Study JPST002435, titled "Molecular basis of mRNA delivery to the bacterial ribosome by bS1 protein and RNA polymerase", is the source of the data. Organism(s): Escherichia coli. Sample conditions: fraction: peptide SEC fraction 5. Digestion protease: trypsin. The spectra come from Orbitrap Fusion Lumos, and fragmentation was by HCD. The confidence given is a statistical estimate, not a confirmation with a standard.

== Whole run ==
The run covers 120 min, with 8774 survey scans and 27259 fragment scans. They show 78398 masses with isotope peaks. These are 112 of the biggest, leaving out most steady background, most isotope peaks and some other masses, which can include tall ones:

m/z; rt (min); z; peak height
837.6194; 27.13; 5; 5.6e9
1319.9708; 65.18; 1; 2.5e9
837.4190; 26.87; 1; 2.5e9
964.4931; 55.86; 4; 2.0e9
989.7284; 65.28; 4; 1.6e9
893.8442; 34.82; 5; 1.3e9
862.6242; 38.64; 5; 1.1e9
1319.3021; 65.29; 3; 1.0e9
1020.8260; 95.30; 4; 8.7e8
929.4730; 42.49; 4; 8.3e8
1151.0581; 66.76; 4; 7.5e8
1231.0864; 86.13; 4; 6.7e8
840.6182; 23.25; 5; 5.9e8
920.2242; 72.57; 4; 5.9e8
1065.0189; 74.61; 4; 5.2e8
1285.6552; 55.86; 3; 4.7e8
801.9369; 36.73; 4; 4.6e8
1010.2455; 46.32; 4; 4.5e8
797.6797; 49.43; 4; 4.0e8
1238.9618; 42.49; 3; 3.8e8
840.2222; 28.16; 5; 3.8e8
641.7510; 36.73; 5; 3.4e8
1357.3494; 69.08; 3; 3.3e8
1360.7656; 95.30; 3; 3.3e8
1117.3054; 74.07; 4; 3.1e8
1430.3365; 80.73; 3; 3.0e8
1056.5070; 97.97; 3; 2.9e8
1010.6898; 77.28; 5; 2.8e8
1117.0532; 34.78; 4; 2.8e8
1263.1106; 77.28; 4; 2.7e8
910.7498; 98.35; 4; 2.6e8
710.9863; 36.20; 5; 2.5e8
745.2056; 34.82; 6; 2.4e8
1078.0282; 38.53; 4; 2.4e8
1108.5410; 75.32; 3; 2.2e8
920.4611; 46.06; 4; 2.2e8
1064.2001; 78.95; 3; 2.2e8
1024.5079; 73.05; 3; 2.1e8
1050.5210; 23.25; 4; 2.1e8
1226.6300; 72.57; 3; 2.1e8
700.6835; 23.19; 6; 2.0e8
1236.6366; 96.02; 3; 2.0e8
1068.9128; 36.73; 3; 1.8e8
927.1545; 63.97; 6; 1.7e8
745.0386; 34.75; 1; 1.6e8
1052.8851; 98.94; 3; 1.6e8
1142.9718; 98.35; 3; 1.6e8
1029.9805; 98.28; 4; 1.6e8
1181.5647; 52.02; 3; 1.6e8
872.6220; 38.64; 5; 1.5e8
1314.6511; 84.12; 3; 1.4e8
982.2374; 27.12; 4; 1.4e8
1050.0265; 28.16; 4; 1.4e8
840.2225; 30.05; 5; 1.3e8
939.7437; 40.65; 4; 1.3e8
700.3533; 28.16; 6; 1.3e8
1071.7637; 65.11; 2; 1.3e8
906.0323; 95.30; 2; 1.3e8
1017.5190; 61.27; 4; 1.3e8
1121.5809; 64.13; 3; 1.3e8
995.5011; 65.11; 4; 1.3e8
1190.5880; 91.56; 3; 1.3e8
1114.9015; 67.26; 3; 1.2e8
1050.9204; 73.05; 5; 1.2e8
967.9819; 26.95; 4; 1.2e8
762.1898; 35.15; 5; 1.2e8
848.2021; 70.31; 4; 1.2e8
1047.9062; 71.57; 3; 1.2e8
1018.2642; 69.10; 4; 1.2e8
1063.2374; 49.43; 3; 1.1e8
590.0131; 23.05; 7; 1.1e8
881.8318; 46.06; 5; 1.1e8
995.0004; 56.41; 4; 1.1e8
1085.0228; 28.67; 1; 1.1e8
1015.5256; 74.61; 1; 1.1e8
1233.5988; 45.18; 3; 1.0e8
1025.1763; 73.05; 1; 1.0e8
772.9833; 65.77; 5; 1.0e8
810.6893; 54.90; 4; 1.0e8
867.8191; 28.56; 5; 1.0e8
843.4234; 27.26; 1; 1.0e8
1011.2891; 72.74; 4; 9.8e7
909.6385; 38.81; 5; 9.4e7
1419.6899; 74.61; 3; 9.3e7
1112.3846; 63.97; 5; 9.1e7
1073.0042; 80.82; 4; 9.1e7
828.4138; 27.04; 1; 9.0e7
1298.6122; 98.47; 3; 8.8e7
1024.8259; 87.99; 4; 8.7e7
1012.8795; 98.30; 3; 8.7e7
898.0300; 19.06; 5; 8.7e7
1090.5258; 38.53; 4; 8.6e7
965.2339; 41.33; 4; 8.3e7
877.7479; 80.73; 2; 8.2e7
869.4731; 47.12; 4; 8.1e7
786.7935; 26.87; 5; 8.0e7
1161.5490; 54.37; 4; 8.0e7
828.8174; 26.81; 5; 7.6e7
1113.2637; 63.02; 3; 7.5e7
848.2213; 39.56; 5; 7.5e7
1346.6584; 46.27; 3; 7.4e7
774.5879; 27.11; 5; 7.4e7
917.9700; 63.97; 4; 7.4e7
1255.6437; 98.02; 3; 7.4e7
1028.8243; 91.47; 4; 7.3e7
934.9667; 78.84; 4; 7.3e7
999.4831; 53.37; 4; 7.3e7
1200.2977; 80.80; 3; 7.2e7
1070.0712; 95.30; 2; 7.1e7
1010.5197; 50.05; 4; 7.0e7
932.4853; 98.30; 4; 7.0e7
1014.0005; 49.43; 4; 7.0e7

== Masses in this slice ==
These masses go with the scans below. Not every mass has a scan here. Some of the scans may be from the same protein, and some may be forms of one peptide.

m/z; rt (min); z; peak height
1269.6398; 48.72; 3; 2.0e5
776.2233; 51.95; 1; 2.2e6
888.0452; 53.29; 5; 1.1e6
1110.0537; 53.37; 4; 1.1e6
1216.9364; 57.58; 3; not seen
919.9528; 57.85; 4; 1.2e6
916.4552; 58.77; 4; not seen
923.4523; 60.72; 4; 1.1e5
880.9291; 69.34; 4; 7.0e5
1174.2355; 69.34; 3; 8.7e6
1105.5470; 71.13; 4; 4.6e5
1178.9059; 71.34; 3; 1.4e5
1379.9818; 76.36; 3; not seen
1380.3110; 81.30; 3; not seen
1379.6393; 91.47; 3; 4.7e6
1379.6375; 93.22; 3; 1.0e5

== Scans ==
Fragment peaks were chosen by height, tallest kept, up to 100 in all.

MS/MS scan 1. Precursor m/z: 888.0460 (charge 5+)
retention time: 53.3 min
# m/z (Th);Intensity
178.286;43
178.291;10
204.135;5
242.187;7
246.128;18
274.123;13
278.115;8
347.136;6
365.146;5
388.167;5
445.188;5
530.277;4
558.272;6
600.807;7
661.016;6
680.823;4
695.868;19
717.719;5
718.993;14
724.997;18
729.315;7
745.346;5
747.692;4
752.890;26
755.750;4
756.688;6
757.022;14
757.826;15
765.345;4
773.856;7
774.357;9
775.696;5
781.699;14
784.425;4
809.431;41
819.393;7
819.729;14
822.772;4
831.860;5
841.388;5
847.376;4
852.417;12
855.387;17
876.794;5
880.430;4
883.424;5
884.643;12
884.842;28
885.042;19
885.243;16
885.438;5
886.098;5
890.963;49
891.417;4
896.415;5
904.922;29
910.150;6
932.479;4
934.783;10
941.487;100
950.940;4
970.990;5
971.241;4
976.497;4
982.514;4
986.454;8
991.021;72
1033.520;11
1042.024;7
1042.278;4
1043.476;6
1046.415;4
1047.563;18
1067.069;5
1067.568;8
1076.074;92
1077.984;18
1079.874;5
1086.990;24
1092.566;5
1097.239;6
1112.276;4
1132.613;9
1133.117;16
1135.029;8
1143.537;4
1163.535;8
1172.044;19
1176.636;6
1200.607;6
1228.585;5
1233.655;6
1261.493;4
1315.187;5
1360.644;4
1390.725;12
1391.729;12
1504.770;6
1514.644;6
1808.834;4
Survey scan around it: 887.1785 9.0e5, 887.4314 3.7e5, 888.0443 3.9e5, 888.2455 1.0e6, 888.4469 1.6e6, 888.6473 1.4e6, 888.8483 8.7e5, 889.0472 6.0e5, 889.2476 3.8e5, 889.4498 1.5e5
Peptide call: C(+57.02)INGITANKEVC(+57.02)EGYVYNSIGIVTYLNPFIGHHNGDIVGK (99%)
From: Aspartate ammonia-lyase (aspA, Q8XDS0)
Marked peaks:
m/z 204.135: y2
m/z 976.497: y9
m/z 1033.520: y10
m/z 1390.725: y13
m/z 695.868: y13(2+)
m/z 1504.770: y14
m/z 752.890: y14(2+)
m/z 809.431: y15(2+)
m/z 890.963: y16(2+)
m/z 941.487: y17(2+)
m/z 991.021: y18(2+)
m/z 661.016: y18(3+)
m/z 1047.563: y19(2+)
m/z 1076.074: y20(2+)
m/z 717.719: y20(3+)
m/z 1132.613: y21(2+)
m/z 784.425: y22(3+)
m/z 876.794: y24(3+)
m/z 274.123: b2
m/z 388.167: b3
m/z 445.188: b4
m/z 558.272: b5
m/z 1200.607: b11
m/z 600.807: b11(2+)
m/z 1360.644: b12
m/z 680.823: b12(2+)
m/z 745.346: b13(2+)
m/z 773.856: b14(2+)
m/z 855.387: b15(2+)
m/z 1808.834: b16
m/z 904.922: b16(2+)
m/z 986.454: b17(2+)
m/z 1043.476: b18(2+)
m/z 1086.990: b19(2+)
m/z 1143.537: b20(2+)
m/z 1172.044: b21(2+)
m/z 1228.585: b22(2+)
m/z 932.479: y17-H2O(2+)
m/z 982.514: y18-NH3(2+)
m/z 1067.069: y20-H2O(2+)
m/z 1067.568: y20-NH3(2+)
m/z 765.345: b14-NH3(2+)
m/z 896.415: b16-NH3(2+)
m/z 1077.984: b19-H2O(2+)
m/z 1135.029: b20-NH3(2+)
m/z 1163.535: b21-NH3(2+)
m/z 246.128: a2
m/z 530.277: a5
m/z 884.643: precursor-NH3(5+)
m/z 278.115: int YN
m/z 347.136: int YNS-H2O
m/z 365.146: int YNS
m/z 774.357: b14(2+)+i
m/z 884.842: precursor-NH3(5+)+i
m/z 885.042: precursor-NH3(5+)+2i
m/z 885.243: precursor-NH3(5+)+3i
m/z 1133.117: y21(2+)+i
m/z 1391.729: y13+i

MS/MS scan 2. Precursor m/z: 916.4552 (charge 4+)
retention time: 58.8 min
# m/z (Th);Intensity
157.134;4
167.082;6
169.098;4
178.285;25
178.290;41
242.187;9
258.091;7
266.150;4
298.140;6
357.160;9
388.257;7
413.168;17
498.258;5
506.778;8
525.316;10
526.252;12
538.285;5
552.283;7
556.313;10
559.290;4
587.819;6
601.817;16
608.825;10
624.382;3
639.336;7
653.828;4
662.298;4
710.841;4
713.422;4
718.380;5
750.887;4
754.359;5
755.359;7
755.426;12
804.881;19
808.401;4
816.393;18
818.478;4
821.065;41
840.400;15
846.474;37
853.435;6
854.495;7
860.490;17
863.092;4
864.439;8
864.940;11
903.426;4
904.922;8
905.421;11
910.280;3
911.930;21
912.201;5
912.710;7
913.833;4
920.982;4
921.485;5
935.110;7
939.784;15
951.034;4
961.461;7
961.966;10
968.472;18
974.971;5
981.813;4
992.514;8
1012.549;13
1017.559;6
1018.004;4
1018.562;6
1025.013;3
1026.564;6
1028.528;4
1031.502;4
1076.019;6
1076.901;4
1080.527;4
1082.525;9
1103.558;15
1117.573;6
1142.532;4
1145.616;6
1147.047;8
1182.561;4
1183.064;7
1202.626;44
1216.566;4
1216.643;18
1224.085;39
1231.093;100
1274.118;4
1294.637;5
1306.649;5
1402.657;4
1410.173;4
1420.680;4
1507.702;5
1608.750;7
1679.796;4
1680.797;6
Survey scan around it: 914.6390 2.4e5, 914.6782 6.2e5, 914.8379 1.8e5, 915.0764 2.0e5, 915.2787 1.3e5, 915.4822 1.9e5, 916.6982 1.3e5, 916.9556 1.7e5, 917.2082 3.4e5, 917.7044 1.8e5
Peptide call: KLAEVTGFPC(+57.02)VPAEDLIE(+14.02)ATSDC(+57.02)GAYVMVHGALK (90%)
From: Aspartate ammonia-lyase (aspA, Q8XDS0)
Marked peaks:
m/z 388.257: y4
m/z 525.316: y5
m/z 624.382: y6
m/z 755.426: y7
m/z 854.495: y8
m/z 1017.559: y9
m/z 1145.616: y11
m/z 1420.680: y13
m/z 710.841: y13(2+)
m/z 1507.702: y14
m/z 754.359: y14(2+)
m/z 1608.750: y15
m/z 804.881: y15(2+)
m/z 1679.796: y16
m/z 840.400: y16(2+)
m/z 911.930: y17(2+)
m/z 968.472: y18(2+)
m/z 1025.013: y19(2+)
m/z 1082.525: y20(2+)
m/z 1147.047: y21(2+)
m/z 1182.561: y22(2+)
m/z 1231.093: y23(2+)
m/z 821.065: y23(3+)
m/z 939.784: y26(3+)
m/z 242.187: b2
m/z 846.474: b8
m/z 1103.558: b10
m/z 552.283: b10(2+)
m/z 1202.626: b11
m/z 601.817: b11(2+)
m/z 864.439: b16(2+)
m/z 920.982: b17(2+)
m/z 992.514: b18(2+)
m/z 1402.657: y13-H2O
m/z 818.478: a8
m/z 912.201: precursor-NH3(4+)
m/z 169.098: int PA
m/z 258.091: int PC(+57.02)
m/z 298.140: int PAE
m/z 357.160: int PC(+57.02)V
m/z 413.168: int PAED
m/z 526.252: int PAEDL
m/z 639.336: int PAEDLI
m/z 864.940: b16(2+)+i
m/z 921.485: b17(2+)+i
m/z 1018.562: y9+i
m/z 1183.064: y22(2+)+i
m/z 1680.797: y16+i

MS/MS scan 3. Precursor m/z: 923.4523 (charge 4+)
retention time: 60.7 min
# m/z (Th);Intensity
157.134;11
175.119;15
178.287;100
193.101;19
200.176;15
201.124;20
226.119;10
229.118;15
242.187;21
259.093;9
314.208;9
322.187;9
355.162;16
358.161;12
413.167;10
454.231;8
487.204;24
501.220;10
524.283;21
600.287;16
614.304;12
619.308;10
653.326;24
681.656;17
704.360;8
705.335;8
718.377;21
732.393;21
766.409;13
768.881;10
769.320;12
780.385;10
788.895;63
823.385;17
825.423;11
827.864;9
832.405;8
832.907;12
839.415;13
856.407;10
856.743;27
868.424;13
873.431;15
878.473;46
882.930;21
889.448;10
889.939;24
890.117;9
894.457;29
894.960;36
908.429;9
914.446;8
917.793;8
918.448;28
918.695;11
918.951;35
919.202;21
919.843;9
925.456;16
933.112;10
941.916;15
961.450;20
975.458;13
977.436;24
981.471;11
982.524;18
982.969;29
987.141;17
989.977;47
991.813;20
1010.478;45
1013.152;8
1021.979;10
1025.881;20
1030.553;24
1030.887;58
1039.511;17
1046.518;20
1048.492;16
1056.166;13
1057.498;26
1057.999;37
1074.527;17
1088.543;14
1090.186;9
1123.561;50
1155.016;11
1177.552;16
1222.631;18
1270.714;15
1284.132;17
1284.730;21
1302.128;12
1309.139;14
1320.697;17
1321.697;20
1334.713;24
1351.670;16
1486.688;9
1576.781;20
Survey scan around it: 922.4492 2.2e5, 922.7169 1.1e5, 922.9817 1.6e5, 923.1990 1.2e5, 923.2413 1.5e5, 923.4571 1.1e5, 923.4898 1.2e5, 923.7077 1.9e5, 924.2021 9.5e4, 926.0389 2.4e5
Peptide call: LAEVTGFPC(+57.02)VPAEDLIE(+14.02)ATSDC(+57.02)GAYVMVHGALKR (30%)
From: Aspartate ammonia-lyase (aspA, Q8XDS0), if the peptide is right
Marked peaks:
m/z 175.119: y1
m/z 1576.781: y14
m/z 788.895: y14(2+)
m/z 832.405: y15(2+)
m/z 882.930: y16(2+)
m/z 918.448: y17(2+)
m/z 989.977: y18(2+)
m/z 1046.518: y19(2+)
m/z 1309.139: y24(2+)
m/z 991.813: y27(3+)
m/z 718.377: b7
m/z 975.458: b9
m/z 1074.527: b10
m/z 1486.688: b14
m/z 981.471: y18-NH3(2+)
m/z 157.134: a2
m/z 918.951: precursor-H2O(4+)
m/z 919.202: precursor-NH3(4+)
m/z 358.161: int EDL
m/z 413.167: int PAED
m/z 832.907: y15(2+)+i

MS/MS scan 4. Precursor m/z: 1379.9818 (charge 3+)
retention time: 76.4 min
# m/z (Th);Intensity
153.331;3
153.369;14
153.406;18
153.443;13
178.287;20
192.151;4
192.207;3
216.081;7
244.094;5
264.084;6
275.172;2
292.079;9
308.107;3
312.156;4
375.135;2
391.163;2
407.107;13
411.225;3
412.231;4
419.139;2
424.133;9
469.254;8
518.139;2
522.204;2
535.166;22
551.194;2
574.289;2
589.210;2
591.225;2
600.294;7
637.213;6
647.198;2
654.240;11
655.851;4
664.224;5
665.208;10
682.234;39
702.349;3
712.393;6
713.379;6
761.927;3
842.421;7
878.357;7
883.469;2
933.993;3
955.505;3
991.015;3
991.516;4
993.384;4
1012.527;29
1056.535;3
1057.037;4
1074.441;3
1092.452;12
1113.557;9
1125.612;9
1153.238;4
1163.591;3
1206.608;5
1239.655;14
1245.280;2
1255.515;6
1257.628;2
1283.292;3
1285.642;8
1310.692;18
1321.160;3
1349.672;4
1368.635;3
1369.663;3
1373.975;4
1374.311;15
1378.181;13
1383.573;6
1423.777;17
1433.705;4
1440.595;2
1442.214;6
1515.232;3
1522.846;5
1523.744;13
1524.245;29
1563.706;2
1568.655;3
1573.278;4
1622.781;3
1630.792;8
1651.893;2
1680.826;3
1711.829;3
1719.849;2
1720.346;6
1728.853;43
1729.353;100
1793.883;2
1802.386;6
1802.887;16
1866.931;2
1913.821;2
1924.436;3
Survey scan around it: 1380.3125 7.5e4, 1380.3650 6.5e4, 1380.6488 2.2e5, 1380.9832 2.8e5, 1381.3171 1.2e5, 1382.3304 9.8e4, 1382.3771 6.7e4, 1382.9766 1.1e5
Peptide call: C(+57.02)MDQFPVDVYQGGAGTSVNMNTNEVLANIGLELMGHQK (99%)
From: Aspartate ammonia-lyase (aspA, Q8XDS0)
Marked peaks:
m/z 275.172: y2
m/z 412.231: y3
m/z 469.254: y4
m/z 600.294: y5
m/z 713.379: y6
m/z 842.421: y7
m/z 955.505: y8
m/z 1012.527: y9
m/z 1125.612: y10
m/z 1239.655: y11
m/z 1310.692: y12
m/z 655.851: y12(2+)
m/z 1423.777: y13
m/z 712.393: y13(2+)
m/z 1522.846: y14
m/z 761.927: y14(2+)
m/z 1651.893: y15
m/z 883.469: y16(2+)
m/z 933.993: y17(2+)
m/z 991.015: y18(2+)
m/z 1056.535: y19(2+)
m/z 1113.557: y20(2+)
m/z 1206.608: y22(2+)
m/z 1285.642: y24(2+)
m/z 1321.160: y25(2+)
m/z 1349.672: y26(2+)
m/z 1378.181: y27(2+)
m/z 1442.214: y28(2+)
m/z 1523.744: y29(2+)
m/z 1573.278: y30(2+)
m/z 1630.792: y31(2+)
m/z 1728.853: y33(2+)
m/z 1802.386: y34(2+)
m/z 292.079: b2
m/z 407.107: b3
m/z 535.166: b4
m/z 682.234: b5
m/z 878.357: b7
m/z 993.384: b8
m/z 1092.452: b9
m/z 1255.515: b10
m/z 1383.573: b11
m/z 1440.595: b12
m/z 1568.655: b14
m/z 1369.663: y27-NH3(2+)
m/z 1433.705: y28-NH3(2+)
m/z 1515.232: y29-NH3(2+)
m/z 1719.849: y33-H2O(2+)
m/z 1720.346: y33-NH3(2+)
m/z 1793.883: y34-NH3(2+)
m/z 518.139: b4-NH3
m/z 664.224: b5-H2O
m/z 665.208: b5-NH3
m/z 1074.441: b9-H2O
m/z 264.084: a2
m/z 654.240: a5
m/z 1373.975: precursor-H2O(3+)
m/z 1374.311: precursor-NH3(3+)
m/z 244.094: int DQ
m/z 312.156: int PVD
m/z 375.135: int MDQ
m/z 391.163: int DQF
m/z 411.225: int PVDV
m/z 522.204: int MDQF
m/z 574.289: int PVDVY
m/z 702.349: int PVDVYQ
m/z 991.516: y18(2+)+i
m/z 1057.037: y19(2+)+i
m/z 1524.245: y29(2+)+i
m/z 1729.353: y33(2+)+i
m/z 1802.887: y34(2+)+i

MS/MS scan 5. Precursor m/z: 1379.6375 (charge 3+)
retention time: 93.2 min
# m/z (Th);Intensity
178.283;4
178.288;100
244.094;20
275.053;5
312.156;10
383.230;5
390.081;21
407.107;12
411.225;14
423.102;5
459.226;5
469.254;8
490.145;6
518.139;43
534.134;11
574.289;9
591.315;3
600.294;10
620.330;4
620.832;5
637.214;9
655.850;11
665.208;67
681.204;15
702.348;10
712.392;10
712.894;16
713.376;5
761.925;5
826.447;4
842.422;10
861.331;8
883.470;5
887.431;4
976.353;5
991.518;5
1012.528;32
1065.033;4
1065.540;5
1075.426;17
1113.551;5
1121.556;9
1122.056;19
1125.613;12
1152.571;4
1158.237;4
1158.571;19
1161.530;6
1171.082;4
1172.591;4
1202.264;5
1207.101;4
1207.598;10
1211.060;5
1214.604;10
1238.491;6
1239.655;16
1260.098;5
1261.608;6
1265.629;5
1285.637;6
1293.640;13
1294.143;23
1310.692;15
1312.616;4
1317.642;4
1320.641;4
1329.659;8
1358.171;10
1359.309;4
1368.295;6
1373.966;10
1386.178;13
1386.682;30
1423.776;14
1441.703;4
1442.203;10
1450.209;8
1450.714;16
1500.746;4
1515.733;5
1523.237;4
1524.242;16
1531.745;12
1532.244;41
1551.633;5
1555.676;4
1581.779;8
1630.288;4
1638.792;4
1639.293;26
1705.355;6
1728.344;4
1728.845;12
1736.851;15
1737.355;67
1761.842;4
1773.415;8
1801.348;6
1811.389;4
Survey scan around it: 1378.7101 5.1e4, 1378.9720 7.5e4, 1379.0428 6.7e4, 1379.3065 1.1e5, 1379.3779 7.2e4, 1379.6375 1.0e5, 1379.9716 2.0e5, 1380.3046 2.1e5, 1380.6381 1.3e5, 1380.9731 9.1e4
Compared with scan 4, the neutral mass is about 1.03 Da lighter. Recurring here: that scan's y10, y11, y12, y12(2+), y13, y13(2+), y14(2+) and y16(2+).
Peptide call: C(+39.99)MDQFPVDVYQGGAGTSVNM(+15.99)NTNEVLANIGLELMGHQK (75%)
From: Aspartate ammonia-lyase (aspA, Q8XDS0), if the peptide is right
Marked peaks:
m/z 469.254: y4
m/z 600.294: y5
m/z 713.376: y6
m/z 842.422: y7
m/z 1012.528: y9
m/z 1125.613: y10
m/z 1239.655: y11
m/z 620.330: y11(2+)
m/z 1310.692: y12
m/z 655.850: y12(2+)
m/z 1423.776: y13
m/z 712.392: y13(2+)
m/z 761.925: y14(2+)
m/z 826.447: y15(2+)
m/z 883.470: y16(2+)
m/z 1121.556: y20(2+)
m/z 1171.082: y21(2+)
m/z 1214.604: y22(2+)
m/z 1293.640: y24(2+)
m/z 1386.178: y27(2+)
m/z 1450.209: y28(2+)
m/z 1531.745: y29(2+)
m/z 1638.792: y31(2+)
m/z 1736.851: y33(2+)
m/z 275.053: b2
m/z 390.081: b3
m/z 518.139: b4
m/z 665.208: b5
m/z 861.331: b7
m/z 976.353: b8
m/z 1075.426: b9
m/z 1238.491: b10
m/z 1551.633: b14
m/z 1320.641: y25-NH3(2+)
m/z 1441.703: y28-NH3(2+)
m/z 1523.237: y29-NH3(2+)
m/z 1630.288: y31-NH3(2+)
m/z 1728.344: y33-NH3(2+)
m/z 490.145: a4
m/z 637.214: a5
m/z 1373.966: precursor-NH3(3+)
m/z 312.156: int PVD
m/z 411.225: int PVDV
m/z 459.226: int FPVD
m/z 574.289: int PVDVY
m/z 702.348: int PVDVYQ
m/z 620.832: y11(2+)+i
m/z 712.894: y13(2+)+i
m/z 1122.056: y20(2+)+i
m/z 1294.143: y24(2+)+i
m/z 1386.682: y27(2+)+i
m/z 1442.203: y28-NH3(2+)+i
m/z 1450.714: y28(2+)+i
m/z 1532.244: y29(2+)+i
m/z 1728.845: y33-NH3(2+)+i

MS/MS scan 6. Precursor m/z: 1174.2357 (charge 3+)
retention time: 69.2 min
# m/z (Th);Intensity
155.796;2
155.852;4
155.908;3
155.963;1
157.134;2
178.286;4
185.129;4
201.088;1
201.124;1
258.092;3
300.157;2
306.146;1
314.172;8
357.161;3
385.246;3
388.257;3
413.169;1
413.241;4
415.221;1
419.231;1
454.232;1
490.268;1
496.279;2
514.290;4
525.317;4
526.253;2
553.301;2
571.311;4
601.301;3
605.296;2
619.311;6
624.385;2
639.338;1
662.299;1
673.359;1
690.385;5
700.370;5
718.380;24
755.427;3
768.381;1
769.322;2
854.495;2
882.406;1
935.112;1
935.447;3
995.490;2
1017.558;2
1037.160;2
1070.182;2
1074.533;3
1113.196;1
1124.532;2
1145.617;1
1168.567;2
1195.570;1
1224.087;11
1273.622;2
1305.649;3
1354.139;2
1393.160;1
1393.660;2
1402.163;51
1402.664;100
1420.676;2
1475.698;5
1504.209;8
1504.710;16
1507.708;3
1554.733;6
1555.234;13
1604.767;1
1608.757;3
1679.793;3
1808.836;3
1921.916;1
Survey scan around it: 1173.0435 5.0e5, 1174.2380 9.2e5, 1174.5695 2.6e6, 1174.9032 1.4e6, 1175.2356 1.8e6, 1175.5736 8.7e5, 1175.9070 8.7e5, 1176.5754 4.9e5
Against scan 2, this peptide measures about 142.11 Da lighter. Recurring here: scan 2's y7, y8, y9, y11, y13, y14, y15 and y16.
Peptide call: LAEVTGFPC(+57.02)VPAEDLIEATSDC(+57.02)GAYVMVHGALK (99%)
From: Aspartate ammonia-lyase (aspA, Q8XDS0)
Marked peaks:
m/z 388.257: y4
m/z 525.317: y5
m/z 624.385: y6
m/z 755.427: y7
m/z 854.495: y8
m/z 1017.558: y9
m/z 1145.617: y11
m/z 1305.649: y12
m/z 1420.676: y13
m/z 1507.708: y14
m/z 1608.757: y15
m/z 1679.793: y16
m/z 1808.836: y17
m/z 1921.916: y18
m/z 1224.087: y23(2+)
m/z 1273.622: y24(2+)
m/z 1402.163: y26(2+)
m/z 1475.698: y27(2+)
m/z 1504.209: y28(2+)
m/z 1554.733: y29(2+)
m/z 185.129: b2
m/z 314.172: b3
m/z 413.241: b4
m/z 514.290: b5
m/z 571.311: b6
m/z 718.380: b7
m/z 1074.533: b10
m/z 1402.664: y13-H2O
m/z 1393.160: y26-H2O(2+)
m/z 1393.660: y26-NH3(2+)
m/z 496.279: b5-H2O
m/z 553.301: b6-H2O
m/z 700.370: b7-H2O
m/z 157.134: a2
m/z 385.246: a4
m/z 690.385: a7
m/z 1168.567: precursor-NH3(3+)
m/z 201.088: int AE
m/z 201.124: int VT
m/z 258.092: int PC(+57.02)
m/z 300.157: int AEV
m/z 306.146: int TGF
m/z 357.161: int PC(+57.02)V
m/z 413.169: int PAED
m/z 415.221: int IEAT
m/z 526.253: int PAEDL
m/z 639.338: int PAEDLI
m/z 1504.710: y28(2+)+i
m/z 1555.234: y29(2+)+i

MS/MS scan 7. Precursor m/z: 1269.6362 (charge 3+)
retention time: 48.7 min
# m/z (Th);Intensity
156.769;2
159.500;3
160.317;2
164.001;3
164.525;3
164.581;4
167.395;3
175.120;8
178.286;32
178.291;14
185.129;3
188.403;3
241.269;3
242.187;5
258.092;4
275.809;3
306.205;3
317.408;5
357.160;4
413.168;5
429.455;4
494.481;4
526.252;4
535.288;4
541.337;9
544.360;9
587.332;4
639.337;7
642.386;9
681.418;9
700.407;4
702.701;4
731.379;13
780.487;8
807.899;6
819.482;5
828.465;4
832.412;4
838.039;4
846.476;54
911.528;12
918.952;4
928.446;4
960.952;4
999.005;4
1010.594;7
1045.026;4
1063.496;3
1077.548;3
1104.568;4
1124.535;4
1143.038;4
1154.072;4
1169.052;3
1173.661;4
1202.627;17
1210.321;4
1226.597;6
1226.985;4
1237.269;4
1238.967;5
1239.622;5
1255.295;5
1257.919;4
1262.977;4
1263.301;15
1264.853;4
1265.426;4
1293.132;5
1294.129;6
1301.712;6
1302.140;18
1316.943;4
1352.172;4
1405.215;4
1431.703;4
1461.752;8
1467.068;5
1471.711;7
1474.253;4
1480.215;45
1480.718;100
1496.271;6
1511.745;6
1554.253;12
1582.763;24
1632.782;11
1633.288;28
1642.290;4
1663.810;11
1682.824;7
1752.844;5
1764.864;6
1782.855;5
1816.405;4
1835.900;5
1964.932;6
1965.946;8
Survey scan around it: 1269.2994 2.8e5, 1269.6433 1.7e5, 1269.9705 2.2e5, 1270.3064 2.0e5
Peptide call: KLAEVTGFPC(+57.02)VPAEDLIEATSDC(+57.02)GAYVMVHGALKR via the M+2 peak (99%)
From: Aspartate ammonia-lyase (aspA, Q8XDS0)
Marked peaks:
m/z 175.120: y1
m/z 544.360: y5
m/z 681.418: y6
m/z 780.487: y7
m/z 911.528: y8
m/z 1010.594: y9
m/z 1173.661: y10
m/z 587.332: y10(2+)
m/z 1301.712: y12
m/z 1461.752: y13
m/z 731.379: y13(2+)
m/z 1663.810: y15
m/z 832.412: y15(2+)
m/z 1764.864: y16
m/z 1835.900: y17
m/z 1964.932: y18
m/z 1302.140: y24(2+)
m/z 1480.215: y27(2+)
m/z 1632.782: y30(2+)
m/z 242.187: b2
m/z 541.337: b5
m/z 642.386: b6
m/z 846.476: b8
m/z 1202.627: b11
m/z 807.899: b15(2+)
m/z 1293.132: y24-H2O(2+)
m/z 1471.711: y27-NH3(2+)
m/z 828.465: b8-H2O
m/z 1263.301: precursor-NH3(3+)
m/z 185.129: int LA
m/z 258.092: int PC(+57.02)
m/z 357.160: int PC(+57.02)V
m/z 413.168: int PAED
m/z 526.252: int PAEDL
m/z 639.337: int PAEDLI
m/z 1480.718: y27(2+)+i
m/z 1633.288: y30(2+)+i
m/z 1965.946: y18+i

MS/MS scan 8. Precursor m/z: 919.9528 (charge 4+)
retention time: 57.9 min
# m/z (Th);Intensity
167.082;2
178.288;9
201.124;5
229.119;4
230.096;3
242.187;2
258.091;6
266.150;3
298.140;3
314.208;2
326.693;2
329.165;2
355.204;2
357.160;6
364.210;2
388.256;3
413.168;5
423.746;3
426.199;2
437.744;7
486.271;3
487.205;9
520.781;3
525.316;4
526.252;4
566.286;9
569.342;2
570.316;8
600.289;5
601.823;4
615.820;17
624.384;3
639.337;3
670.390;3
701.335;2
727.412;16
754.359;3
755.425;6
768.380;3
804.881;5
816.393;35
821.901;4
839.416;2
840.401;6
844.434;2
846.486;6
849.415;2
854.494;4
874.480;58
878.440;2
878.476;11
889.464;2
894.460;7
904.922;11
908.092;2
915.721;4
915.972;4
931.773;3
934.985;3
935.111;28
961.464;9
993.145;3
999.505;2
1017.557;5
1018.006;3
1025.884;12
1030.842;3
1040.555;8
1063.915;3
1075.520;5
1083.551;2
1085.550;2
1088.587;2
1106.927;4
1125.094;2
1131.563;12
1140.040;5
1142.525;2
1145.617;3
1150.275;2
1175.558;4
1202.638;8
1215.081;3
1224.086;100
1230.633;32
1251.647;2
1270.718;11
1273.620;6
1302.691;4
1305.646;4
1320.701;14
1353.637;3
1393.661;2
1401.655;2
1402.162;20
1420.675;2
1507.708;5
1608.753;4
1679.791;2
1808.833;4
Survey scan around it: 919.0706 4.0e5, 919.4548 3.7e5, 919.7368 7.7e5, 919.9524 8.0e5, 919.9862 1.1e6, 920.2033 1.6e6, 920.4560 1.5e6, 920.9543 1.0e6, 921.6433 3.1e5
Against scan 2, the neutral mass is about 13.99 Da heavier. The peaks in common include scan 2's y11, y13, y14, y14(2+), y15, y15(2+), y16 and y16(2+). Shifted by that mass, divided by the ion's charge: that scan's b18(2+) to 999.505.
Peptide call: KLAEVT(+27.99)GFPC(+57.02)VPAEDLIEATSDC(+57.02)GAYVMVHGALK (65%) or (+27.99)-KLAEVTGFPC(+57.02)VPAEDLIEATSDC(+57.02)GAYVMVHGALK (5%)
From: Aspartate ammonia-lyase (aspA, Q8XDS0), if the peptide is right
Marked peaks, assuming the first:
m/z 388.256: y4
m/z 525.316: y5
m/z 624.384: y6
m/z 755.425: y7
m/z 854.494: y8
m/z 1017.557: y9
m/z 1088.587: y10
m/z 1145.617: y11
m/z 1305.646: y12
m/z 1420.675: y13
m/z 1507.708: y14
m/z 754.359: y14(2+)
m/z 1608.753: y15
m/z 804.881: y15(2+)
m/z 1679.791: y16
m/z 840.401: y16(2+)
m/z 1808.833: y17
m/z 904.922: y17(2+)
m/z 961.464: y18(2+)
m/z 1018.006: y19(2+)
m/z 1075.520: y20(2+)
m/z 1140.040: y21(2+)
m/z 1175.558: y22(2+)
m/z 1224.086: y23(2+)
m/z 816.393: y23(3+)
m/z 1273.620: y24(2+)
m/z 849.415: y24(3+)
m/z 1353.637: y25(2+)
m/z 1402.162: y26(2+)
m/z 935.111: y26(3+)
m/z 242.187: b2
m/z 1131.563: b10
m/z 566.286: b10(2+)
m/z 1230.633: b11
m/z 615.820: b11(2+)
m/z 821.901: b15(2+)
m/z 878.440: b16(2+)
m/z 934.985: b17(2+)
m/z 999.505: b18(2+)
m/z 1085.550: b20(2+)
m/z 314.208: y3-NH3
m/z 1215.081: y23-H2O(2+)
m/z 1393.661: y26-NH3(2+)
m/z 201.124: int EV-CO
m/z 229.119: int EV
m/z 230.096: int PC(+57.02)-CO
m/z 258.091: int PC(+57.02)
m/z 298.140: int PAE
m/z 357.160: int PC(+57.02)V
m/z 413.168: int PAED
m/z 526.252: int PAEDL
m/z 639.337: int PAEDLI

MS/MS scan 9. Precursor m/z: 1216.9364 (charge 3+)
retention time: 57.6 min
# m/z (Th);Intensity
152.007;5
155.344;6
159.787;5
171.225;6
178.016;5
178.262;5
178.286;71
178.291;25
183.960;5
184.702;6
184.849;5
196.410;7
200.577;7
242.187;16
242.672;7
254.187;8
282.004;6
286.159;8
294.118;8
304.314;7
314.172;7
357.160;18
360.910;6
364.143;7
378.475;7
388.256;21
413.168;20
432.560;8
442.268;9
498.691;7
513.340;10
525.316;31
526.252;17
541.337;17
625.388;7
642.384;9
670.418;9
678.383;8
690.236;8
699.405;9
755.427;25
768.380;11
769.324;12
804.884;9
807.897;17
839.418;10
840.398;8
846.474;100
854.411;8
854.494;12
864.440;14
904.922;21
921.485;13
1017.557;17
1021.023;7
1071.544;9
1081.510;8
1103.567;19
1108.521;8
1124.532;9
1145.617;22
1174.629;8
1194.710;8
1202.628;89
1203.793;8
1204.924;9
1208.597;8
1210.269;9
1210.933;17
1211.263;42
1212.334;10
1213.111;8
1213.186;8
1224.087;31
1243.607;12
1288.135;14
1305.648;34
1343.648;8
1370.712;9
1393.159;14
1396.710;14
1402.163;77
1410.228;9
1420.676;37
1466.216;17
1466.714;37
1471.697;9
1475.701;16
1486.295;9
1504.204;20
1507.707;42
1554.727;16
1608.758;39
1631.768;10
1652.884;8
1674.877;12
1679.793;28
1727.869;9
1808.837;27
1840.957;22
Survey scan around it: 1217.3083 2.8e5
Compared with scan 2, the neutral mass is about 14.00 Da lighter. The peaks in common include scan 2's y9, y11, y13, y14, y15, y15(2+), y16 and y16(2+). Moved by the same mass, divided by the ion's charge: that scan's y17(2+) to 904.922, y23(2+) to 1224.087.
Peptide call: KLAEVTGFPC(+57.02)VPAEDLIEATSDC(+57.02)GAYVMVHGALK (99%)
From: Aspartate ammonia-lyase (aspA, Q8XDS0)
Marked peaks:
m/z 388.256: y4
m/z 525.316: y5
m/z 755.427: y7
m/z 854.494: y8
m/z 1017.557: y9
m/z 1145.617: y11
m/z 1305.648: y12
m/z 1420.676: y13
m/z 1507.707: y14
m/z 1608.758: y15
m/z 804.884: y15(2+)
m/z 1679.793: y16
m/z 840.398: y16(2+)
m/z 1808.837: y17
m/z 904.922: y17(2+)
m/z 1224.087: y23(2+)
m/z 1402.163: y26(2+)
m/z 1475.701: y27(2+)
m/z 1504.204: y28(2+)
m/z 1554.727: y29(2+)
m/z 242.187: b2
m/z 442.268: b4
m/z 541.337: b5
m/z 642.384: b6
m/z 699.405: b7
m/z 846.474: b8
m/z 1103.567: b10
m/z 1202.628: b11
m/z 1370.712: b13
m/z 807.897: b15(2+)
m/z 1727.869: b16
m/z 864.440: b16(2+)
m/z 1840.957: b17
m/z 1021.023: b19(2+)
m/z 1071.544: b20(2+)
m/z 1393.159: y26-H2O(2+)
m/z 513.340: a5
m/z 1174.629: a11
m/z 1210.933: precursor-H2O(3+)
m/z 1211.263: precursor-NH3(3+)
m/z 314.172: int LAE
m/z 357.160: int PC(+57.02)V
m/z 413.168: int PAED
m/z 526.252: int PAEDL

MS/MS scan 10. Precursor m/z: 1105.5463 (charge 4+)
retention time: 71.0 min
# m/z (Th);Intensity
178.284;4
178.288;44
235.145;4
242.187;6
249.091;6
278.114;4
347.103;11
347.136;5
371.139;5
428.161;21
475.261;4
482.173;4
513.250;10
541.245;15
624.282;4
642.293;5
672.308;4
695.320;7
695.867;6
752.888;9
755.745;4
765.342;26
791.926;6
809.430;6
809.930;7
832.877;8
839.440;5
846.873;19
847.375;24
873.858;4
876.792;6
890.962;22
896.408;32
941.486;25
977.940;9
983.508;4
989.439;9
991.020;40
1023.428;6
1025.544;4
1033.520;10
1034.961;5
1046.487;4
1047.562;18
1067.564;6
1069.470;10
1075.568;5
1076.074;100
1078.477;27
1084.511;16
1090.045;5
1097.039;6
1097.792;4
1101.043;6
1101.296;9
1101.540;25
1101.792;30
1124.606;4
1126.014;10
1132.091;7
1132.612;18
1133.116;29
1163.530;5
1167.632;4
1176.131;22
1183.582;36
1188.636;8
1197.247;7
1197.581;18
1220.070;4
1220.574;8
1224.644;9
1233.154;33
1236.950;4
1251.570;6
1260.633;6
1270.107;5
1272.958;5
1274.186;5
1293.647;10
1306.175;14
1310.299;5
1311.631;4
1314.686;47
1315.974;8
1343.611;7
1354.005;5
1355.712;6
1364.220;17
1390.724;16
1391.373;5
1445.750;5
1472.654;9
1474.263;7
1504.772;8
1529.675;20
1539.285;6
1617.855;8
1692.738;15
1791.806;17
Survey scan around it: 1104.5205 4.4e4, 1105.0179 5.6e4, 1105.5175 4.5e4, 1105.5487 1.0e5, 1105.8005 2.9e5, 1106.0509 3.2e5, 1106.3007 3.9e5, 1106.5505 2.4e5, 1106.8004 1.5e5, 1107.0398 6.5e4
Relative to scan 1, this peptide measures about 17.04 Da lighter. Recurring here: that scan's y15(2+), y16(2+), y17(2+), y18(2+), y19(2+), y20(2+), y21(2+) and y24(3+). Shifted by that mass: scan 1's b3 to 371.139, b4 to 428.161, b5 to 541.245, b11 to 1183.582, b12 to 1343.611.
Peptide call: C(+57.02)IN(-17.03)GITANKEVC(+57.02)EGYVYNSIGIVTYLNPFIGHHNGDIVGK (70%)
From: Aspartate ammonia-lyase (aspA, Q8XDS0), if the peptide is right
Marked peaks:
m/z 839.440: y8
m/z 1033.520: y10
m/z 1390.724: y13
m/z 695.867: y13(2+)
m/z 1504.772: y14
m/z 752.888: y14(2+)
m/z 1617.855: y15
m/z 809.430: y15(2+)
m/z 890.962: y16(2+)
m/z 941.486: y17(2+)
m/z 991.020: y18(2+)
m/z 1047.562: y19(2+)
m/z 1076.074: y20(2+)
m/z 1132.612: y21(2+)
m/z 1176.131: y22(2+)
m/z 1233.154: y23(2+)
m/z 1314.686: y24(2+)
m/z 876.792: y24(3+)
m/z 1364.220: y25(2+)
m/z 1445.750: y26(2+)
m/z 1474.263: y27(2+)
m/z 371.139: b3
m/z 428.161: b4
m/z 541.245: b5
m/z 642.293: b6
m/z 1084.511: b10
m/z 1183.582: b11
m/z 1343.611: b12
m/z 672.308: b12(2+)
m/z 1472.654: b13
m/z 1529.675: b14
m/z 765.342: b14(2+)
m/z 1692.738: b15
m/z 846.873: b15(2+)
m/z 1791.806: b16
m/z 896.408: b16(2+)
m/z 977.940: b17(2+)
m/z 1034.961: b18(2+)
m/z 1078.477: b19(2+)
m/z 1163.530: b21(2+)
m/z 1220.070: b22(2+)
m/z 1067.564: y20-NH3(2+)
m/z 1224.644: y23-NH3(2+)
m/z 1306.175: y24-NH3(2+)
m/z 1355.712: y25-NH3(2+)
m/z 624.282: b6-H2O
m/z 695.320: b7-H2O
m/z 1069.470: b19-H2O(2+)
m/z 1126.014: b20-H2O(2+)
m/z 513.250: a5
m/z 1101.043: precursor-H2O(4+)
m/z 1101.296: precursor-NH3(4+)
m/z 278.114: int YN
m/z 347.103: int C(+57.02)EG
m/z 809.930: y15(2+)+i
m/z 847.375: b15(2+)+i
m/z 1101.540: precursor-NH3(4+)+i
m/z 1101.792: precursor-NH3(4+)+2i
m/z 1133.116: y21(2+)+i
m/z 1220.574: b22(2+)+i

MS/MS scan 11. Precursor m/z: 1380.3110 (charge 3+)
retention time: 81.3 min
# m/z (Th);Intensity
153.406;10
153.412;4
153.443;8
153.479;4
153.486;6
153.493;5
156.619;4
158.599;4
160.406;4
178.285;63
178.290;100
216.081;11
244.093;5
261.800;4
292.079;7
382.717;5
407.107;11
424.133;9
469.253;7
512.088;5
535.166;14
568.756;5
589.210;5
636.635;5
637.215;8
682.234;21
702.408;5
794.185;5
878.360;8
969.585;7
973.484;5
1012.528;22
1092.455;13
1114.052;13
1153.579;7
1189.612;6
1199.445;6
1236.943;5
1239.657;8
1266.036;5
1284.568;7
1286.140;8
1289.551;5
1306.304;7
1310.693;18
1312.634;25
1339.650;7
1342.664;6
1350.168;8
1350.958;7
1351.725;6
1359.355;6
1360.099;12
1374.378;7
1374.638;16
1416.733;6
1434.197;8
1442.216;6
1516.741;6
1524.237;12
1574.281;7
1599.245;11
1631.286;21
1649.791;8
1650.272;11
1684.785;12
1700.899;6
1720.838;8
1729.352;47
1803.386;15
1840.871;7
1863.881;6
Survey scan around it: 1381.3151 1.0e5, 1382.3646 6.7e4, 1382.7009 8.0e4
Peptide call: C(+57.02)MDQFPVDVYQGGAGTSVNMNTN(+0.98)EVLANIGLELMGHQK (30%) or C(+57.02)MDQFPVDVYQGGAGTSVNMN(+0.98)TNEVLANIGLELMGHQK (30%) or C(+57.02)MDQFPVDVYQGGAGTSVN(+0.98)MNTNEVLANIGLELMGHQK (25%)
From: Aspartate ammonia-lyase (aspA, Q8XDS0)
Marked peaks, assuming the first:
m/z 469.253: y4
m/z 1012.528: y9
m/z 1239.657: y11
m/z 1310.693: y12
m/z 1114.052: y20(2+)
m/z 1286.140: y24(2+)
m/z 1350.168: y26(2+)
m/z 1524.237: y29(2+)
m/z 1631.286: y31(2+)
m/z 1729.352: y33(2+)
m/z 292.079: b2
m/z 407.107: b3
m/z 535.166: b4
m/z 682.234: b5
m/z 878.360: b7
m/z 1092.455: b9
m/z 1434.197: y28-NH3(2+)
m/z 1720.838: y33-NH3(2+)
m/z 1374.638: precursor-NH3(3+)

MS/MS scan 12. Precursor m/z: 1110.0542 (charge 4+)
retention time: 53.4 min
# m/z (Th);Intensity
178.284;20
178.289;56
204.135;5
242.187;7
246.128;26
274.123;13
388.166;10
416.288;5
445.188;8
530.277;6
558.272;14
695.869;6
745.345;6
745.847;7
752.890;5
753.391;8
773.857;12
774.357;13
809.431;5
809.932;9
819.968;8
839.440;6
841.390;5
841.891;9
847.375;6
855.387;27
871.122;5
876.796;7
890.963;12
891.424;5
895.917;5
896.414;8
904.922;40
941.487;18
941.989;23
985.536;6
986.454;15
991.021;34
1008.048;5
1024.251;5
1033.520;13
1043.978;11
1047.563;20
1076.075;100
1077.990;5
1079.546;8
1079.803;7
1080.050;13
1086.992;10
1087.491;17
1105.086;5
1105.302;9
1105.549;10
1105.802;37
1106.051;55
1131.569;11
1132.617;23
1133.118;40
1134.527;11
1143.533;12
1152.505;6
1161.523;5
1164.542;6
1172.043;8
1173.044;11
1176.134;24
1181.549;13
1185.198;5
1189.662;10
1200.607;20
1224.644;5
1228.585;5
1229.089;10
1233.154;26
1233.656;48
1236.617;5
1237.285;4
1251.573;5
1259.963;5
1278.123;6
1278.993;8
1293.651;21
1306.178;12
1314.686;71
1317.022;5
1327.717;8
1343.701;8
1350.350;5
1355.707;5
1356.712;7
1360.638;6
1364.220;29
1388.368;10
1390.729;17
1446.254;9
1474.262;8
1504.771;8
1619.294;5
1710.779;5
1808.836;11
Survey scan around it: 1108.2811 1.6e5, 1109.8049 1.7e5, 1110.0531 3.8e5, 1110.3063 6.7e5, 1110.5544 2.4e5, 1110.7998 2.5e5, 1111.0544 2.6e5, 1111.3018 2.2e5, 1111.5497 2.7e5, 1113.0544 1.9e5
Peptide call: C(+57.02)INGITANKEVC(+57.02)EGYVYNSIGIVTYLNPFIGHHNGDIVGK via the M+1 peak (99%)
From: Aspartate ammonia-lyase (aspA, Q8XDS0)
Marked peaks:
m/z 204.135: y2
m/z 416.288: y4
m/z 839.440: y8
m/z 1033.520: y10
m/z 1390.729: y13
m/z 695.869: y13(2+)
m/z 1504.771: y14
m/z 752.890: y14(2+)
m/z 809.431: y15(2+)
m/z 890.963: y16(2+)
m/z 941.487: y17(2+)
m/z 991.021: y18(2+)
m/z 1047.563: y19(2+)
m/z 1076.075: y20(2+)
m/z 1132.617: y21(2+)
m/z 1176.134: y22(2+)
m/z 1233.154: y23(2+)
m/z 1314.686: y24(2+)
m/z 876.796: y24(3+)
m/z 1364.220: y25(2+)
m/z 1474.262: y27(2+)
m/z 1079.546: y29(3+)
m/z 1259.963: y34(3+)
m/z 1350.350: y37(3+)
m/z 1388.368: y38(3+)
m/z 274.123: b2
m/z 388.166: b3
m/z 445.188: b4
m/z 558.272: b5
m/z 1200.607: b11
m/z 1360.638: b12
m/z 745.345: b13(2+)
m/z 773.857: b14(2+)
m/z 855.387: b15(2+)
m/z 1808.836: b16
m/z 904.922: b16(2+)
m/z 986.454: b17(2+)
m/z 1086.992: b19(2+)
m/z 1143.533: b20(2+)
m/z 1172.043: b21(2+)
m/z 1228.585: b22(2+)
m/z 1278.123: b23(2+)
m/z 1224.644: y23-NH3(2+)
m/z 1306.178: y24-NH3(2+)
m/z 1355.707: y25-NH3(2+)
m/z 895.917: b16-H2O(2+)
m/z 896.414: b16-NH3(2+)
m/z 1077.990: b19-H2O(2+)
m/z 1134.527: b20-H2O(2+)
m/z 246.128: a2
m/z 530.277: a5
m/z 1105.302: precursor-H2O(4+)
m/z 1105.549: precursor-NH3(4+)
m/z 745.847: b13(2+)+i
m/z 753.391: y14(2+)+i
m/z 774.357: b14(2+)+i
m/z 809.932: y15(2+)+i
m/z 941.989: y17(2+)+i
m/z 1087.491: b19(2+)+i
m/z 1105.802: precursor-NH3(4+)+i
m/z 1106.051: precursor-NH3(4+)+2i
m/z 1133.118: y21(2+)+i
m/z 1229.089: b22(2+)+i
m/z 1233.656: y23(2+)+i

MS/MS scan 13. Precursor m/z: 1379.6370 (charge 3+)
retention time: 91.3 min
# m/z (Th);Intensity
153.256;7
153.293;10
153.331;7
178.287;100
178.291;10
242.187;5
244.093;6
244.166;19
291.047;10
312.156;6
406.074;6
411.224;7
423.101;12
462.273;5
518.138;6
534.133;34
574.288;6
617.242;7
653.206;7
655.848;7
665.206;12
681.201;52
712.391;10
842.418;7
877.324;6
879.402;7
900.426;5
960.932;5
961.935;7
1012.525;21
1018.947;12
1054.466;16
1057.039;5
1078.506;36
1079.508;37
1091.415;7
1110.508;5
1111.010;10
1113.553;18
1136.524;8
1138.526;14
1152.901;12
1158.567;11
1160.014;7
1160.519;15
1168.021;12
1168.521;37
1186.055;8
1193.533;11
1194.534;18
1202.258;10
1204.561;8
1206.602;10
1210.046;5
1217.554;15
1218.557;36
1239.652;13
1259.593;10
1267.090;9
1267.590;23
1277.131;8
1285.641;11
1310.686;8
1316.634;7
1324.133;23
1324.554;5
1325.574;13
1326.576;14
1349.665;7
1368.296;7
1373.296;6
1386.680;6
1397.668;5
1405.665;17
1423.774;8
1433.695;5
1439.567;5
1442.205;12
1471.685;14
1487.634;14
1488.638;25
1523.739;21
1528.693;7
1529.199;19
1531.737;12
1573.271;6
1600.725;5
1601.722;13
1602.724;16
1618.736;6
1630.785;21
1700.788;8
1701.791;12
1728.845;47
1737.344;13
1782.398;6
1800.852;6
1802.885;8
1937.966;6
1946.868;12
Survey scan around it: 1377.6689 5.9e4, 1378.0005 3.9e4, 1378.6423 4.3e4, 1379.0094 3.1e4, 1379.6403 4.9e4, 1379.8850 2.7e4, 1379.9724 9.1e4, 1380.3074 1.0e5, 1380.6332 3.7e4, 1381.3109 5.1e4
Peptide call: C(+39.99)M(+15.99)DQFPVDVYQGGAGTSVNMNTNEVLANIGLELMGHQK (40%)
From: Aspartate ammonia-lyase (aspA, Q8XDS0), if the peptide is right
Marked peaks:
m/z 842.418: y7
m/z 1012.525: y9
m/z 1239.652: y11
m/z 1310.686: y12
m/z 655.848: y12(2+)
m/z 1423.774: y13
m/z 712.391: y13(2+)
m/z 1113.553: y20(2+)
m/z 1206.602: y22(2+)
m/z 1285.641: y24(2+)
m/z 1349.665: y26(2+)
m/z 1442.205: y28(2+)
m/z 1523.739: y29(2+)
m/z 1573.271: y30(2+)
m/z 1630.785: y31(2+)
m/z 1728.845: y33(2+)
m/z 291.047: b2
m/z 406.074: b3
m/z 534.133: b4
m/z 681.201: b5
m/z 877.324: b7
m/z 1091.415: b9
m/z 1439.567: b12
m/z 1277.131: y24-NH3(2+)
m/z 1433.695: y28-NH3(2+)
m/z 653.206: a5
m/z 312.156: int PVD
m/z 411.224: int PVDV
m/z 574.288: int PVDVY

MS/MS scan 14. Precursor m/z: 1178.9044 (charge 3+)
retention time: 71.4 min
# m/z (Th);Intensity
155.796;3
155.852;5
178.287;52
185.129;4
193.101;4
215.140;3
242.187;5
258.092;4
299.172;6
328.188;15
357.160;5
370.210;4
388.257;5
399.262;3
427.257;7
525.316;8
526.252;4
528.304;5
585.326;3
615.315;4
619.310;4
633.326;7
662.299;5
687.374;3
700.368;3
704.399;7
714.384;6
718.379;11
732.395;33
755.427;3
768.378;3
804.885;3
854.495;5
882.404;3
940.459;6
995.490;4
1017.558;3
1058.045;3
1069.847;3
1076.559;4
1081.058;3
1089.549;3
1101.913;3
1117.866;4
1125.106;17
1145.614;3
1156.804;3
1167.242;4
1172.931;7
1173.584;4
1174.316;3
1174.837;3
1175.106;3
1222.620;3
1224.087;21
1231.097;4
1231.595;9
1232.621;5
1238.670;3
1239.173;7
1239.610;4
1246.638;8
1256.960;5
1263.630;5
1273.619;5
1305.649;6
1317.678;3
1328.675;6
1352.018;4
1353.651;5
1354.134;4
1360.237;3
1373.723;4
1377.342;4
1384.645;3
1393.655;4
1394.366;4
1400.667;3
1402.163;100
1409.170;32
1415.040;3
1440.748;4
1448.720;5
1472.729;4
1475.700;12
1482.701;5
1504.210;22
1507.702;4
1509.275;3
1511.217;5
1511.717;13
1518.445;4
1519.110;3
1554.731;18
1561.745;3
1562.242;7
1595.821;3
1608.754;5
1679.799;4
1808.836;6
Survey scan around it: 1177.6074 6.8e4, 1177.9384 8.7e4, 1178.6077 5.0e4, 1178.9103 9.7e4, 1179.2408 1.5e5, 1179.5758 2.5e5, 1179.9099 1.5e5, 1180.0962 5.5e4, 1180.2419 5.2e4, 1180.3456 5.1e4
Relative to scan 6, the neutral mass is about 14.01 Da heavier. Recurring here: that scan's y16, y17, y23(2+), y24(2+), y26(2+), y27(2+), y28(2+) and y29(2+). Shifted by that mass: that scan's b3 to 328.188, b4 to 427.257, b5 to 528.304, b6 to 585.326, b7 to 732.395.
Peptide call: LAE(+14.02)VTGFPC(+57.02)VPAEDLIEATSDC(+57.02)GAYVMVHGALK (90%)
From: Aspartate ammonia-lyase (aspA, Q8XDS0)
Marked peaks:
m/z 388.257: y4
m/z 525.316: y5
m/z 755.427: y7
m/z 854.495: y8
m/z 1017.558: y9
m/z 1145.614: y11
m/z 1305.649: y12
m/z 1507.702: y14
m/z 1608.754: y15
m/z 804.885: y15(2+)
m/z 1679.799: y16
m/z 1808.836: y17
m/z 1224.087: y23(2+)
m/z 1273.619: y24(2+)
m/z 1402.163: y26(2+)
m/z 1475.700: y27(2+)
m/z 1504.210: y28(2+)
m/z 1554.731: y29(2+)
m/z 1069.847: y30(3+)
m/z 185.129: b2
m/z 328.188: b3
m/z 427.257: b4
m/z 528.304: b5
m/z 585.326: b6
m/z 732.395: b7
m/z 242.187: y2-H2O
m/z 1393.655: y26-NH3(2+)
m/z 714.384: b7-H2O
m/z 1482.701: b14-H2O
m/z 399.262: a4
m/z 704.399: a7
m/z 258.092: int PC(+57.02)
m/z 357.160: int PC(+57.02)V
m/z 526.252: int PAEDL

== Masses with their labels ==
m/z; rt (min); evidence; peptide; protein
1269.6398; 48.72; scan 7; KLAEVTGFPC(+57.02)VPAEDLIEATSDC(+57.02)GAYVMVHGALKR via the M+2 peak; aspA
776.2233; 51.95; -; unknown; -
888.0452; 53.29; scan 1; C(+57.02)INGITANKEVC(+57.02)EGYVYNSIGIVTYLNPFIGHHNGDIVGK; aspA
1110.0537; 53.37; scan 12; C(+57.02)INGITANKEVC(+57.02)EGYVYNSIGIVTYLNPFIGHHNGDIVGK via the M+1 peak; aspA
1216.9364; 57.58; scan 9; KLAEVTGFPC(+57.02)VPAEDLIEATSDC(+57.02)GAYVMVHGALK; aspA
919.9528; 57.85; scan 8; KLAEVT(+27.99)GFPC(+57.02)VPAEDLIEATSDC(+57.02)GAYVMVHGALK (uncertain); aspA, if the peptide is right
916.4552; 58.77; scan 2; KLAEVTGFPC(+57.02)VPAEDLIE(+14.02)ATSDC(+57.02)GAYVMVHGALK; aspA
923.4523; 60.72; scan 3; LAEVTGFPC(+57.02)VPAEDLIE(+14.02)ATSDC(+57.02)GAYVMVHGALKR (only a guess); aspA, if the peptide is right
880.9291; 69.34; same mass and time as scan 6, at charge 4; LAEVTGFPC(+57.02)VPAEDLIEATSDC(+57.02)GAYVMVHGALK; aspA
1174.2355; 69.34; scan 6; LAEVTGFPC(+57.02)VPAEDLIEATSDC(+57.02)GAYVMVHGALK; aspA
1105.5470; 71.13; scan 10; C(+57.02)IN(-17.03)GITANKEVC(+57.02)EGYVYNSIGIVTYLNPFIGHHNGDIVGK (uncertain); aspA, if the peptide is right
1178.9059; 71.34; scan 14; LAE(+14.02)VTGFPC(+57.02)VPAEDLIEATSDC(+57.02)GAYVMVHGALK; aspA
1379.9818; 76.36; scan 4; C(+57.02)MDQFPVDVYQGGAGTSVNMNTNEVLANIGLELMGHQK; aspA
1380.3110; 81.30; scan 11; C(+57.02)MDQFPVDVYQGGAGTSVNMNTN(+0.98)EVLANIGLELMGHQK (site uncertain); aspA
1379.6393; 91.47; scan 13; C(+39.99)M(+15.99)DQFPVDVYQGGAGTSVNMNTNEVLANIGLELMGHQK (only a guess); aspA, if the peptide is right
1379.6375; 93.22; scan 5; C(+39.99)MDQFPVDVYQGGAGTSVNM(+15.99)NTNEVLANIGLELMGHQK (uncertain); aspA, if the peptide is right

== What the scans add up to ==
- Scans 1, 2, 4, 6, 7, 9, 11, 12 and 14: 5 peptides of Aspartate ammonia-lyase (aspA, Q8XDS0). These scans cover residues 89-126, 252-286 and 390-429 of its 478 residues. Scans 3, 5, 8, 10 and 13 may belong here too.